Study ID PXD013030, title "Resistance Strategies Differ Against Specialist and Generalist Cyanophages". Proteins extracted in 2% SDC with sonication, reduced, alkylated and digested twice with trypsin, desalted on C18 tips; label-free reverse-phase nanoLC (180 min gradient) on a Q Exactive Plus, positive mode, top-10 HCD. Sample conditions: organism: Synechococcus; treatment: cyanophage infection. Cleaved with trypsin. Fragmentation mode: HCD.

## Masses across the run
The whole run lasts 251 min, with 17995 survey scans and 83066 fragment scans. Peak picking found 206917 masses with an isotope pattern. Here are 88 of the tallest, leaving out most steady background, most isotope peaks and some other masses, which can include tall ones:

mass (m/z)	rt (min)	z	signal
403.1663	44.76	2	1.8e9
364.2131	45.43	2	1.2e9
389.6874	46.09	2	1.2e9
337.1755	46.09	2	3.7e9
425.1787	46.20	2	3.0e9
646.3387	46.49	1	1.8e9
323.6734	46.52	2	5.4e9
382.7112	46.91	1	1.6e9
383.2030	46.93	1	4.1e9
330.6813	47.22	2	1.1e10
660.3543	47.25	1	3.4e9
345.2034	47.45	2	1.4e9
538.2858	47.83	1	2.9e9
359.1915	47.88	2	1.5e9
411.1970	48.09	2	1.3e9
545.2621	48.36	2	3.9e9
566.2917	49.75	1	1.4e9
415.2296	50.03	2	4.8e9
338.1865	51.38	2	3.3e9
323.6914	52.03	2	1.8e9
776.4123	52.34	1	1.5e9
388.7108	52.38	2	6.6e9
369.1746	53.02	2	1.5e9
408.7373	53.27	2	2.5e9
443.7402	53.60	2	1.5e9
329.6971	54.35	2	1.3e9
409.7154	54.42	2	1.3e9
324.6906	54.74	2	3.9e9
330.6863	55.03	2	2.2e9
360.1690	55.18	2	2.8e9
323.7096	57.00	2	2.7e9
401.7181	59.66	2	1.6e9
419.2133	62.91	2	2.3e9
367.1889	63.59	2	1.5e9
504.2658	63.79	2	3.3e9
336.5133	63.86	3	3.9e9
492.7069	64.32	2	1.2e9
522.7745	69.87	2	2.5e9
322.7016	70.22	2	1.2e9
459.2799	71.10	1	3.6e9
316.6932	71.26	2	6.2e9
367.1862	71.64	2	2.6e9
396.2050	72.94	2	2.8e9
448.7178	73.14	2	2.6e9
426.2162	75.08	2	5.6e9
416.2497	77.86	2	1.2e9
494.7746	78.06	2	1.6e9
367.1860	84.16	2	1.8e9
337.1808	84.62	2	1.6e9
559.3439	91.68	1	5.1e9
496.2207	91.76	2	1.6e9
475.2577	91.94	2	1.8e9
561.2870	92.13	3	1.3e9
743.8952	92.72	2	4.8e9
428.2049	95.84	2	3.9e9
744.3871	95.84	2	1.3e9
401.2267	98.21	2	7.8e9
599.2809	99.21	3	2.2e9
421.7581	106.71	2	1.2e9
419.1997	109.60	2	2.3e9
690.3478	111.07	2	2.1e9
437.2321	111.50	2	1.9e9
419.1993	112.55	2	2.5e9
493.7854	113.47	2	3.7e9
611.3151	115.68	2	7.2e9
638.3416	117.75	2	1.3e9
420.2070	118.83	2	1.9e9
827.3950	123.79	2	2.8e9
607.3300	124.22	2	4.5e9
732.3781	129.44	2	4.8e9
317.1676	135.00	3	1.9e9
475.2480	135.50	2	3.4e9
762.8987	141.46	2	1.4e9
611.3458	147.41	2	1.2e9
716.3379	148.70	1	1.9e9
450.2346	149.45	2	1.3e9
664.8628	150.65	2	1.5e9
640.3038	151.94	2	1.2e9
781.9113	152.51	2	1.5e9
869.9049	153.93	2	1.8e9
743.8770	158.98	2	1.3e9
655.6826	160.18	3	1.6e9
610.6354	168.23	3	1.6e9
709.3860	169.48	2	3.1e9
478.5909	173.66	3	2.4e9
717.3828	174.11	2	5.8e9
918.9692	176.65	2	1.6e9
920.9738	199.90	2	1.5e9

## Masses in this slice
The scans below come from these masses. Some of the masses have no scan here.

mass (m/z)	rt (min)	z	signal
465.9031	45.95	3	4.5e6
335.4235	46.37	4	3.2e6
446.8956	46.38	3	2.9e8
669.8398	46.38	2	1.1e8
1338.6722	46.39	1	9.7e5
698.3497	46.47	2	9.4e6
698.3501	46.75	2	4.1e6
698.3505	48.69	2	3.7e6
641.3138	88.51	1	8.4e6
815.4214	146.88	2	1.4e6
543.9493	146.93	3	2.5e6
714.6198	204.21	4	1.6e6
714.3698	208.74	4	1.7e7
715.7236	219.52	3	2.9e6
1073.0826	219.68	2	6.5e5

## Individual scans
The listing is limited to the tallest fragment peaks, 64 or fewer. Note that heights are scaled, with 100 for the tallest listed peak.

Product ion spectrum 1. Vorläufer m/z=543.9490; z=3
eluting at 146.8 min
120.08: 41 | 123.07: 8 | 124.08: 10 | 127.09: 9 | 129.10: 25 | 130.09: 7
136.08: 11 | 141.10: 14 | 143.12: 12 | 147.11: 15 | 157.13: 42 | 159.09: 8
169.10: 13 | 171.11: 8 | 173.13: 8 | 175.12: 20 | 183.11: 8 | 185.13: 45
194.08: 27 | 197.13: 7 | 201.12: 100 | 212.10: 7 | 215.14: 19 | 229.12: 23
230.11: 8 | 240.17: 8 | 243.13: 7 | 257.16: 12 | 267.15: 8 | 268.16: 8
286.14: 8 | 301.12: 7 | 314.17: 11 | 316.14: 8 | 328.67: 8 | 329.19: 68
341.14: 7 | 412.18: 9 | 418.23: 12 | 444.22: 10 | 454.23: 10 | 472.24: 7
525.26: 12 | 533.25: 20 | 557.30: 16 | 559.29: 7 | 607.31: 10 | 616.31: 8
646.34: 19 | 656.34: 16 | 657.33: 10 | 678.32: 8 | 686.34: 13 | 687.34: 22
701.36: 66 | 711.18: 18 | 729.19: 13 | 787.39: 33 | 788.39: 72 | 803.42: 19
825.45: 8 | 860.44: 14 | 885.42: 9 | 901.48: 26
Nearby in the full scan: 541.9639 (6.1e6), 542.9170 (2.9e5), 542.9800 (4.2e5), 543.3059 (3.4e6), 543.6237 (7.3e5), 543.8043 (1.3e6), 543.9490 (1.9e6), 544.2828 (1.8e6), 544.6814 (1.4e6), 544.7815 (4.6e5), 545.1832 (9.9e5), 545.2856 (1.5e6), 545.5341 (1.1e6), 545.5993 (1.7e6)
Call: DLGLENKDVLDAAEK (confidence 99%)
Peak annotations: {"a2": 201.12, "y13(2+)": 701.36, "y1-H2O": 129.10, "b2": 229.12, "y5": 533.25, "y6": 646.34, "y1": 147.11, "y8": 860.44, "y4": 418.23, "y11-H2O(2+)": 607.31, "b8": 885.42, "b3": 286.14, "y11(2+)": 616.31, "y1-NH3": 130.09}

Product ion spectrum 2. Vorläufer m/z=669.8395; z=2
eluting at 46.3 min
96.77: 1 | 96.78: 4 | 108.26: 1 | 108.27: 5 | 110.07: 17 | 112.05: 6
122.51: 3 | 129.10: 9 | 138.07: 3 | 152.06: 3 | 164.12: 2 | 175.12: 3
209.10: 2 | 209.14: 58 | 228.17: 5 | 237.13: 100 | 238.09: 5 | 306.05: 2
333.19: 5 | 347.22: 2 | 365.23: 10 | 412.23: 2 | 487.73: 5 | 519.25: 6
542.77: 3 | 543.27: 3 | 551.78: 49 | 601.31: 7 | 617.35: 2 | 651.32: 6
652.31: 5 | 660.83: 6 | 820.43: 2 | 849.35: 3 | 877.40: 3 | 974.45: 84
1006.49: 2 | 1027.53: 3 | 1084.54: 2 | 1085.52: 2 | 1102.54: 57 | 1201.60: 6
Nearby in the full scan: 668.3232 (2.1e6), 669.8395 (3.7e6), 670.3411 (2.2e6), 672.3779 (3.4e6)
Call: HVKPTQEGETGR (confidence 99%)
Peak annotations: {"b2": 237.13, "y9": 974.45, "a2": 209.14, "y10": 1102.54, "y10(2+)": 551.78, "imm(H)": 110.07, "b3": 365.23, "y11(2+)": 601.31, "parent-H2O(2+)": 660.83, "y5": 519.25, "y11": 1201.60, "y9(2+)": 487.73, "y3": 333.19, "internal VK": 228.17, "y10-NH3(2+)": 543.27, "y8": 877.40, "y10-H2O(2+)": 542.77, "y1": 175.12, "y10-NH3": 1085.52, "b3-H2O": 347.22, "y10-H2O": 1084.54, "b7": 820.43, "b9": 1006.49}

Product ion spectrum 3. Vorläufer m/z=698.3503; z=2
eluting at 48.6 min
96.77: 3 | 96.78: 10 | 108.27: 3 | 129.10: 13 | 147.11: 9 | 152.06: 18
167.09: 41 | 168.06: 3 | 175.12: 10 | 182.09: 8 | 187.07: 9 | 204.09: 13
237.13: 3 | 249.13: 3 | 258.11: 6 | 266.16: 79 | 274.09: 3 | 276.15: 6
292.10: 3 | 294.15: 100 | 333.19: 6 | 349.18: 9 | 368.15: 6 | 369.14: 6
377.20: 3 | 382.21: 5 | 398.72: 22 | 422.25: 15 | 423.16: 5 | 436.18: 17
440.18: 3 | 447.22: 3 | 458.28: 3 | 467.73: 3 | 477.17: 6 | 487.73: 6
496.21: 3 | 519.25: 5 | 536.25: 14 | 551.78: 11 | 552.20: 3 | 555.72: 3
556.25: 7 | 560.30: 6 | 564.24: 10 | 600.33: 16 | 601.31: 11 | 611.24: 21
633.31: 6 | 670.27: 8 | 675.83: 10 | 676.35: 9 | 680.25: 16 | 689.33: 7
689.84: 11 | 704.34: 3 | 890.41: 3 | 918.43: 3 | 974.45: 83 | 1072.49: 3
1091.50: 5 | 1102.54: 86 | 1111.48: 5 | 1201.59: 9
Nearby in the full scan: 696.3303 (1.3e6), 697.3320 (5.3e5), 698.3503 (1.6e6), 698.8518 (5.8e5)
Relative to scan 2, the neutral mass is about 57.02 Da heavier. The peaks in common include scan 2's y1, y3, y5, y9, y9(2+), y10, y10(2+) and y11(2+). Moved by the same mass: scan 2's b2 to 294.15, b3 to 422.25.
Call: H[Carbamidomethyl]VKPTQEGETGR (confidence 65%); alternatively [Carbamidomethyl]-HVKPTQEGETGR (confidence 20%)
The peaks do not settle the modification site.
Peak annotations under the best match: {"b2": 294.15, "y10": 1102.54, "y9": 974.45, "a2": 266.16, "a1": 167.09, "b3": 422.25, "y11(2+)": 601.31, "y10(2+)": 551.78, "parent-NH3(2+)": 689.84, "y1": 175.12, "internal EG": 187.07, "internal QE": 258.11, "y9(2+)": 487.73, "y3": 333.19, "y5": 519.25}

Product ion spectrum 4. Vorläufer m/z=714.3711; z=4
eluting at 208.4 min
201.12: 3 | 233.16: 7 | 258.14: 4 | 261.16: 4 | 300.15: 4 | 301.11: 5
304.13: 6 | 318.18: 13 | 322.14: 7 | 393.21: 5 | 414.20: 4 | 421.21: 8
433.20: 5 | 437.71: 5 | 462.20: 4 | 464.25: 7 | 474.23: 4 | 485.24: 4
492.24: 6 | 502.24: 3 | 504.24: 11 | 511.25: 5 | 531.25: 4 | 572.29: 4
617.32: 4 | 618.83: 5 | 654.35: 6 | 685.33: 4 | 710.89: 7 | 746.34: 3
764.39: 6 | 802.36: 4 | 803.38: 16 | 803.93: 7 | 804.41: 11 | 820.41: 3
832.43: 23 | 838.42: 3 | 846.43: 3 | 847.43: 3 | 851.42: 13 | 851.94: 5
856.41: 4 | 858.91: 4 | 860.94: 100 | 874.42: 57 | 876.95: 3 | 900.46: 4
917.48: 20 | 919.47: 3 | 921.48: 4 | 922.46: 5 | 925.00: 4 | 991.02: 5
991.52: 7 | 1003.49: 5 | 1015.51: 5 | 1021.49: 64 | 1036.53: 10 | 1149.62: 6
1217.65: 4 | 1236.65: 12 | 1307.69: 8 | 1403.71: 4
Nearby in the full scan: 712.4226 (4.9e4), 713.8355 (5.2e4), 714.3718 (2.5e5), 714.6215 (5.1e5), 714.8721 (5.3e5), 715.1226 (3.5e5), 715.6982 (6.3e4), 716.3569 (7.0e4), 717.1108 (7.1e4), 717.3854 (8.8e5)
Call: KAVSADSSGAFIGGGELASLK[Carbamidomethyl]SFIADGNK (confidence 90%)
Peak annotations: {"y17(2+)": 860.94, "b11": 1021.49, "b10": 874.42, "y16(2+)": 832.43, "y18(2+)": 917.48, "b9": 803.38, "y3": 318.18, "y8": 851.42, "y11": 1236.65, "y5": 504.24, "y9": 1036.53, "y12": 1307.69, "y19(2+) iso1": 991.52, "y15(2+)": 803.93, "y13(2+)": 710.89, "y12(2+)": 654.35, "y7": 764.39, "y10": 1149.62, "y19(2+)": 991.02, "y17-H2O(2+)": 851.94, "internal GGGE": 301.11, "y4": 433.20, "b11-H2O": 1003.49, "y11(2+)": 618.83, "b10(2+)": 437.71, "b11(2+)": 511.25, "y2": 261.16, "b10-H2O": 856.41, "internal AVS": 258.14, "y6": 617.32, "internal GEL": 300.15, "internal SL": 201.12, "b11-H2O(2+)": 502.24, "b26(3+)": 846.43}

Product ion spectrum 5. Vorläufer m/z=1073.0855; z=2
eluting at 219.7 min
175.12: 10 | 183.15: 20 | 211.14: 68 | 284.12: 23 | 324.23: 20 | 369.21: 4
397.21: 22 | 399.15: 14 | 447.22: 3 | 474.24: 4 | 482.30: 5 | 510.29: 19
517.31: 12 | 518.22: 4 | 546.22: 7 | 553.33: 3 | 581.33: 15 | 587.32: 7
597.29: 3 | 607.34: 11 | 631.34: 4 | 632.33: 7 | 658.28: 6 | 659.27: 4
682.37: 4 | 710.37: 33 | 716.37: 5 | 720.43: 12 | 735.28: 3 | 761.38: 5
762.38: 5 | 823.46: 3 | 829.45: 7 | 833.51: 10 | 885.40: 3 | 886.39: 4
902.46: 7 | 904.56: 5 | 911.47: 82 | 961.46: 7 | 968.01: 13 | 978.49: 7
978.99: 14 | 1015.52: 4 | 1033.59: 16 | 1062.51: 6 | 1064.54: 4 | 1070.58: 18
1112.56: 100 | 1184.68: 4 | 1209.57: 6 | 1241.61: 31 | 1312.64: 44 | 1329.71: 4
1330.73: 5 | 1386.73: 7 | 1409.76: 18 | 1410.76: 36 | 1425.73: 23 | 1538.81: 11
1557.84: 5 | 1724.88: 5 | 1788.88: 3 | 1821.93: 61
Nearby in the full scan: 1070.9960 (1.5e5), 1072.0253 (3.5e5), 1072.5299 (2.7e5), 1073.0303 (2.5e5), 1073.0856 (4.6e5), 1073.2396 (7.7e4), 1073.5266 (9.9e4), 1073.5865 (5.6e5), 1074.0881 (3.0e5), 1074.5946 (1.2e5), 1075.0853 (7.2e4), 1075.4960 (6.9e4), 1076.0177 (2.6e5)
Call: PLIPGELLAEPGELELNANR (confidence 99%)
Peak annotations: {"y10": 1112.56, "y17(2+)": 911.47, "b2": 211.14, "y17": 1821.93, "y12": 1312.64, "y11": 1241.61, "y13": 1425.73, "internal PGE": 284.12, "internal IPGE": 397.21, "b3": 324.23, "a2": 183.15, "internal PGELL": 510.29, "b10": 1033.59, "internal PGELLA": 581.33, "y18(2+)": 968.01, "b7": 720.43, "b6": 607.34, "y14": 1538.81, "b8": 833.51, "y1": 175.12, "y17-H2O(2+)": 902.46, "y5": 587.32, "y7": 829.45, "y16": 1724.88, "y6": 716.37, "y4": 474.24, "y9": 1015.52}

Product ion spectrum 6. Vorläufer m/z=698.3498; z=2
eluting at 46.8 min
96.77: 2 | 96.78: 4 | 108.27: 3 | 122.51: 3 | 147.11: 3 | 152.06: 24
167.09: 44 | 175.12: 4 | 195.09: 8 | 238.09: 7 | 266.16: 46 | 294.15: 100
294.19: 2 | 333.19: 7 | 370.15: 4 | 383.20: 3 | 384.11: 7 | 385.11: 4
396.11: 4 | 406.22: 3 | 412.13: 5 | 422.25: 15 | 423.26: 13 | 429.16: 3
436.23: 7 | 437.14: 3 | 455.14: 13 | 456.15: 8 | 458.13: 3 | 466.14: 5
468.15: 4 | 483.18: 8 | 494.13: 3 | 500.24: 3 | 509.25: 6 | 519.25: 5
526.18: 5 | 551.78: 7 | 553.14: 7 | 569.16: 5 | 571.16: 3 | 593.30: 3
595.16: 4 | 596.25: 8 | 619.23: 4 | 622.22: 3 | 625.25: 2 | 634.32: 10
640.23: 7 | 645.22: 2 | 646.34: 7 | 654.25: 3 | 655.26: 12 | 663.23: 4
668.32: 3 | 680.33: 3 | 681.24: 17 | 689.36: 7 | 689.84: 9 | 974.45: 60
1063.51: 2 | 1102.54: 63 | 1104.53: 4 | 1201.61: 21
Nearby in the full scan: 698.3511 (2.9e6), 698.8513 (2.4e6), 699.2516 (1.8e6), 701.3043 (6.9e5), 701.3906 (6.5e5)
Relative to scan 2, the neutral mass is about 57.02 Da heavier. The peaks in common include scan 2's y1, y3, y5, y9, y10, y10(2+) and y11. Shifted by that mass: scan 2's b2 to 294.15, b3 to 422.25, b9 to 1063.51.
Call: H[Carbamidomethyl]VKPTQEGETGR (confidence 60%); alternatively [Carbamidomethyl]-HVKPTQEGETGR (confidence 30%)
The peaks do not settle the modification site.
Peak annotations under the best match: {"b2": 294.15, "y10": 1102.54, "y9": 974.45, "a2": 266.16, "a1": 167.09, "y11": 1201.61, "b3": 422.25, "parent-NH3(2+)": 689.84, "y3": 333.19, "y10(2+)": 551.78, "y5": 519.25, "y1": 175.12, "b9": 1063.51}

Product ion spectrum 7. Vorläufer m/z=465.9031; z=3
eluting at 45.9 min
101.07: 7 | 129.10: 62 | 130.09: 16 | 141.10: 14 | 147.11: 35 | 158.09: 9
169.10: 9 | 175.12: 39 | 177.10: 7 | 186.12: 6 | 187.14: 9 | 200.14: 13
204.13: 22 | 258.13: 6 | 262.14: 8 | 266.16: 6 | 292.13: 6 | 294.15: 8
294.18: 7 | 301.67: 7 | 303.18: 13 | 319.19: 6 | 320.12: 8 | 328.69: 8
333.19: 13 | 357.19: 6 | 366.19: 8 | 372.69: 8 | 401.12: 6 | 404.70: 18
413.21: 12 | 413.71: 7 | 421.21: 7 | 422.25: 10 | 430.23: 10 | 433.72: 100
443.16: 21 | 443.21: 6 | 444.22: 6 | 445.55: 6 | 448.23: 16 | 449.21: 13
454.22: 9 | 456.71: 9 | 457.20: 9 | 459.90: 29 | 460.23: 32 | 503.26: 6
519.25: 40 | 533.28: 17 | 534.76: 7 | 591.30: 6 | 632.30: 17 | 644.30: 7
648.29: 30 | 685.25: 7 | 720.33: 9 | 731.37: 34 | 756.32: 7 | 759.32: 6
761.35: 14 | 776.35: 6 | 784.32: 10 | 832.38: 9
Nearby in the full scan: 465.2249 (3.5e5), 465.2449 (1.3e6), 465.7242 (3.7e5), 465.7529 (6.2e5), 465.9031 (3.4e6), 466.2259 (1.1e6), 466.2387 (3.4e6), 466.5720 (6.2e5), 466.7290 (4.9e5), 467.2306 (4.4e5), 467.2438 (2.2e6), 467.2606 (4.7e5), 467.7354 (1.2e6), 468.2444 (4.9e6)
Call: H[Carbamidomethyl]VKPTQEGETGR (confidence 35%); alternatively [Carbamidomethyl]-HVKPTQEGETGR (confidence 30%); alternatively HVK[Carbamidomethyl]PTQEGETGR (confidence 5%); alternatively another sequence or form (confidence 30%)
The peaks do not settle the modification site.
Peak annotations under the best match: {"y5": 519.25, "y1": 175.12, "parent-NH3(3+)": 460.23, "y6": 648.29, "parent-H2O(3+)": 459.90, "y3": 333.19, "b7-H2O(2+)": 430.23, "b3": 422.25, "y1-NH3": 158.09, "b6-NH3(2+)": 366.19, "b2": 294.15, "imm(Q)": 101.07, "b5-H2O(2+)": 301.67, "y7": 776.35, "a2": 266.16, "y4-H2O": 444.22, "y7-NH3": 759.32}

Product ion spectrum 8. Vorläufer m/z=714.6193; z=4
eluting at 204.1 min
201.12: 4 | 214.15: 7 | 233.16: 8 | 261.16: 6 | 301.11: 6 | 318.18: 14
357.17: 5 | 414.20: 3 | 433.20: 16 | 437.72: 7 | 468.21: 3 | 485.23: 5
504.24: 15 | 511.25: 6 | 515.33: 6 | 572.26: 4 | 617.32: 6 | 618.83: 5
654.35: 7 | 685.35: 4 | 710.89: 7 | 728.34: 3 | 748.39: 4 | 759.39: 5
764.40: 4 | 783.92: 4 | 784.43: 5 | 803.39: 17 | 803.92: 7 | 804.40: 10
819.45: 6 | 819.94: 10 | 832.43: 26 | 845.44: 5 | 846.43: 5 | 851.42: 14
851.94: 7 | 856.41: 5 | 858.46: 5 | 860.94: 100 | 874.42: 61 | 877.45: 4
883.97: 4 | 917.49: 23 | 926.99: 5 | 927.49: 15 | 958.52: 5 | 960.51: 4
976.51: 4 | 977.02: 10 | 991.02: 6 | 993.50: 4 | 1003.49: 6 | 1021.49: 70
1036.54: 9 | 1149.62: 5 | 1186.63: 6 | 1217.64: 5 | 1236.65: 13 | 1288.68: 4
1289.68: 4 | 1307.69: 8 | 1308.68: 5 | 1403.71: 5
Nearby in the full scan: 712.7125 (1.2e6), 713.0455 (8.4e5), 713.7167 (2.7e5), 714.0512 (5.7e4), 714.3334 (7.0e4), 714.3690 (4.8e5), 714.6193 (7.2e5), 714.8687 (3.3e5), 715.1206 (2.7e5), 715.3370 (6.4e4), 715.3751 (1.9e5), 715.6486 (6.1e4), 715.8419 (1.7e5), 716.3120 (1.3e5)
Call: KAVSADSSGAFIGGGELASLK[Carboxymethyl]SFIADGNK (confidence 25%); alternatively another sequence or form (confidence 75%)
Peak annotations: {"b11": 1021.49, "b10": 874.42, "b9": 803.39, "y4": 433.20, "y5": 504.24, "y8": 851.42, "y3": 318.18, "b10(2+)": 437.72, "y2": 261.16, "y6": 617.32, "internal GGGE": 301.11, "b11(2+)": 511.25, "b11-H2O": 1003.49, "y12": 1308.68, "internal GGEL": 357.17, "a10": 846.43, "b10-H2O": 856.41, "y7": 764.40, "a11": 993.50}

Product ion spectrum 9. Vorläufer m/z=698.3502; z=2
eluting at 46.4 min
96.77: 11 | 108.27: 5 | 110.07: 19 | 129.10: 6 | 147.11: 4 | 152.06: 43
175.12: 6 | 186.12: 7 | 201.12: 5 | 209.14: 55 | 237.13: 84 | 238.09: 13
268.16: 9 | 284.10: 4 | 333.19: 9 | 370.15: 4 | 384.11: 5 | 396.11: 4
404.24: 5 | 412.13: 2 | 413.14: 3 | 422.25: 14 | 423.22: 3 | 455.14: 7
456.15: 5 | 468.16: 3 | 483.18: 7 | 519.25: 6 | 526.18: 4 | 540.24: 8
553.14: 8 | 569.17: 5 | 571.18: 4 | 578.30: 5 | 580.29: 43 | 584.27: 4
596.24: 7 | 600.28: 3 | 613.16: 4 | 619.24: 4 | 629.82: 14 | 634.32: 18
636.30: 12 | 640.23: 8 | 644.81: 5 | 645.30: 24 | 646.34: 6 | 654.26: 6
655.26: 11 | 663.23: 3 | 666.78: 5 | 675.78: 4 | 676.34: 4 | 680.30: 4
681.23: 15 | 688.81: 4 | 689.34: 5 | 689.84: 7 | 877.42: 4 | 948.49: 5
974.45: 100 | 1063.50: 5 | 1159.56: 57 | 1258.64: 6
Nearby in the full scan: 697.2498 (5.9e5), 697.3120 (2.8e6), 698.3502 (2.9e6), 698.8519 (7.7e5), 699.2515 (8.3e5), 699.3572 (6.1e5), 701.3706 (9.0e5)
Compared with scan 2, this peptide measures about 57.02 Da heavier. Recurring here: scan 2's b2, y1, y3, y5 and y9. Shifted by that mass, divided by the ion's charge: scan 2's b3 to 422.25, y10 to 1159.56, y10(2+) to 580.29, y11 to 1258.64, y11(2+) to 629.82.
Call: HVK[Carbamidomethyl]PTQEGETGR (confidence 90%)
Peak annotations: {"y9": 974.45, "b2": 237.13, "y10": 1159.56, "a2": 209.14, "y10(2+)": 580.29, "imm(H)": 110.07, "b3": 422.25, "y11(2+)": 629.82, "y3": 333.19, "parent-NH3(2+)": 689.84, "y11": 1258.64, "y1": 175.12, "y5": 519.25, "b3-H2O": 404.24}

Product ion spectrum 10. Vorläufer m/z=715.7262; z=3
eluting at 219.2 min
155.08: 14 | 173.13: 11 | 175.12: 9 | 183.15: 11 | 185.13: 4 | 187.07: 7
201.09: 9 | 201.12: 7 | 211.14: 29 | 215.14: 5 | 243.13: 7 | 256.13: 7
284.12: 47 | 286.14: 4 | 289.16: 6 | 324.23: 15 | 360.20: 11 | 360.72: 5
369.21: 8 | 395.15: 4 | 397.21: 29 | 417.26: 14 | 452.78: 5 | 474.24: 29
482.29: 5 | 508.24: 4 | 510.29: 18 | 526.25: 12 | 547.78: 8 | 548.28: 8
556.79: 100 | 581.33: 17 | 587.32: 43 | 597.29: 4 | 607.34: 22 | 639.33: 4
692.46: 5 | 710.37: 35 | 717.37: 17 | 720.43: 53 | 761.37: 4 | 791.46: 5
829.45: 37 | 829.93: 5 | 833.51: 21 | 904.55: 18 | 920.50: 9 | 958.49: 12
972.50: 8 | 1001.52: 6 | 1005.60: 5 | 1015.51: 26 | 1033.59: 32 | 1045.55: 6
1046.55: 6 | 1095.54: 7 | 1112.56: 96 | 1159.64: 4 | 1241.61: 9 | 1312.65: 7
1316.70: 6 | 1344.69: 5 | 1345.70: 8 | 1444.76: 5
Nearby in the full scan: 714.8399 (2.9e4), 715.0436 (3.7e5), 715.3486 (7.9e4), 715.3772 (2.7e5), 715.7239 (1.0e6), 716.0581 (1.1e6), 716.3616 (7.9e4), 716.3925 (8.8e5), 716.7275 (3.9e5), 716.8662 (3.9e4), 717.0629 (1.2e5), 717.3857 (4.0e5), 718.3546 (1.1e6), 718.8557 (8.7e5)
Same neutral mass as scan 5, in a different charge state. The peaks in common include scan 5's y1, y4, y5, y7, y9, y10, y11 and y12.
Call: PLIPGELLAEPGELELNANR (confidence 99%)
Peak annotations: {"y10(2+)": 556.79, "y10": 1112.56, "b7": 720.43, "internal PGE": 284.12, "y5": 587.32, "y7": 829.45, "b10": 1033.59, "b2": 211.14, "y4": 474.24, "internal IPGE": 397.21, "y9": 1015.51, "b6": 607.34, "b8": 833.51, "internal PGELL": 510.29, "b9": 904.55, "internal PGELLA": 581.33, "b3": 324.23, "internal PG": 155.08, "y8": 958.49, "internal PGELE": 526.25, "a2": 183.15, "y3": 360.20, "internal AE": 201.09, "y1": 175.12, "y11": 1241.61, "y10-NH3(2+)": 548.28, "y10-H2O(2+)": 547.78, "y10-NH3": 1095.54, "internal GE": 187.07, "internal EL": 243.13, "y12": 1312.65, "y2": 289.16, "b13": 1316.70, "internal EL-CO": 215.14, "internal PGELEL": 639.33, "internal LA": 185.13}

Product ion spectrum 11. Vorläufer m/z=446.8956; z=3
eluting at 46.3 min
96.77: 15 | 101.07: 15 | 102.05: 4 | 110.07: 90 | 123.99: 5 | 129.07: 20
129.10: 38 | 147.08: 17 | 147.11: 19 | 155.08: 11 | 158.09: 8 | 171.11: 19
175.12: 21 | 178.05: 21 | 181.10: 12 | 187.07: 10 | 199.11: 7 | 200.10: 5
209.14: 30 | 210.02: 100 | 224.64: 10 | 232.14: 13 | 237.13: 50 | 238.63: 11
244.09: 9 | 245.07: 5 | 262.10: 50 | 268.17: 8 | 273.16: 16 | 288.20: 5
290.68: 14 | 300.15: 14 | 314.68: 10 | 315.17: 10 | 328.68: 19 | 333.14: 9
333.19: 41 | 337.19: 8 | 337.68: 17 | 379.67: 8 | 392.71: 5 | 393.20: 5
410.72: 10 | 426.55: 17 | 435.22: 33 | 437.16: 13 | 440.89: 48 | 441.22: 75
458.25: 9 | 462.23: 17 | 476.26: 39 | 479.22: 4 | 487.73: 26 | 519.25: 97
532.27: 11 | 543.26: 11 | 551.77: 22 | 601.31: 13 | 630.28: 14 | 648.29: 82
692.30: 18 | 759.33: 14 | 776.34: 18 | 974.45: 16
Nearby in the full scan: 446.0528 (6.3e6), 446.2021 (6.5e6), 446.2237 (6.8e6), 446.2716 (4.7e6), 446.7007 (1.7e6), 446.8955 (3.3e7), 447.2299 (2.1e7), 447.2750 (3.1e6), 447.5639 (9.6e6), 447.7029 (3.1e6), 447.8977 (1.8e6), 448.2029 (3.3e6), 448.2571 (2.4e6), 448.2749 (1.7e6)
The same neutral mass as scan 2, in a different charge state and at about the same time. Recurring here: scan 2's b2, y1, y3, y5, y9, y9(2+), y10(2+) and y11(2+).
Call: HVKPTQEGETGR (confidence 99%)
Peak annotations: {"y5": 519.25, "imm(H)": 110.07, "y6": 648.29, "parent-NH3(3+)": 441.22, "b2": 237.13, "parent-H2O(3+)": 440.89, "y3": 333.19, "a2": 209.14, "y9(2+)": 487.73, "y10(2+)": 551.77, "y1": 175.12, "internal PT-CO": 171.11, "y7": 776.34, "y4": 462.23, "b6-NH3(2+)": 337.68, "y9": 974.45, "b5-H2O(2+)": 273.16, "imm(Q)": 101.07, "y7-NH3": 759.33, "y6-H2O": 630.28, "y2": 232.14, "y11(2+)": 601.31, "internal PT-H2O": 181.10, "y10-NH3(2+)": 543.26, "b7(2+)": 410.72, "y3-H2O": 315.17, "internal EG": 187.07, "y7-H2O(2+)": 379.67, "b6-H2O(2+)": 337.19, "y1-NH3": 158.09, "internal PT": 199.11, "imm(E)": 102.05, "y9-NH3(2+)": 479.22}

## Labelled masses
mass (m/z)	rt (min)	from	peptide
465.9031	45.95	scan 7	H[Carbamidomethyl]VKPTQEGETGR (only a guess)
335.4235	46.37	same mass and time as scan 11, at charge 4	HVKPTQEGETGR
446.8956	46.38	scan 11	HVKPTQEGETGR
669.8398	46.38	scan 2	HVKPTQEGETGR
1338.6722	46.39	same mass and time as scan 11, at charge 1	HVKPTQEGETGR
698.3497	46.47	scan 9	HVK[Carbamidomethyl]PTQEGETGR
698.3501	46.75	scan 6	H[Carbamidomethyl]VKPTQEGETGR (site uncertain)
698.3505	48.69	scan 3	H[Carbamidomethyl]VKPTQEGETGR (site uncertain)
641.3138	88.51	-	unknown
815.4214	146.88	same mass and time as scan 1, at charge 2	DLGLENKDVLDAAEK
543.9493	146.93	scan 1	DLGLENKDVLDAAEK
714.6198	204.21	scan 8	KAVSADSSGAFIGGGELASLK[Carboxymethyl]SFIADGNK (only a guess)
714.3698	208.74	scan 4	KAVSADSSGAFIGGGELASLK[Carbamidomethyl]SFIADGNK
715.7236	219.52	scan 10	PLIPGELLAEPGELELNANR
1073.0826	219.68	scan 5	PLIPGELLAEPGELELNANR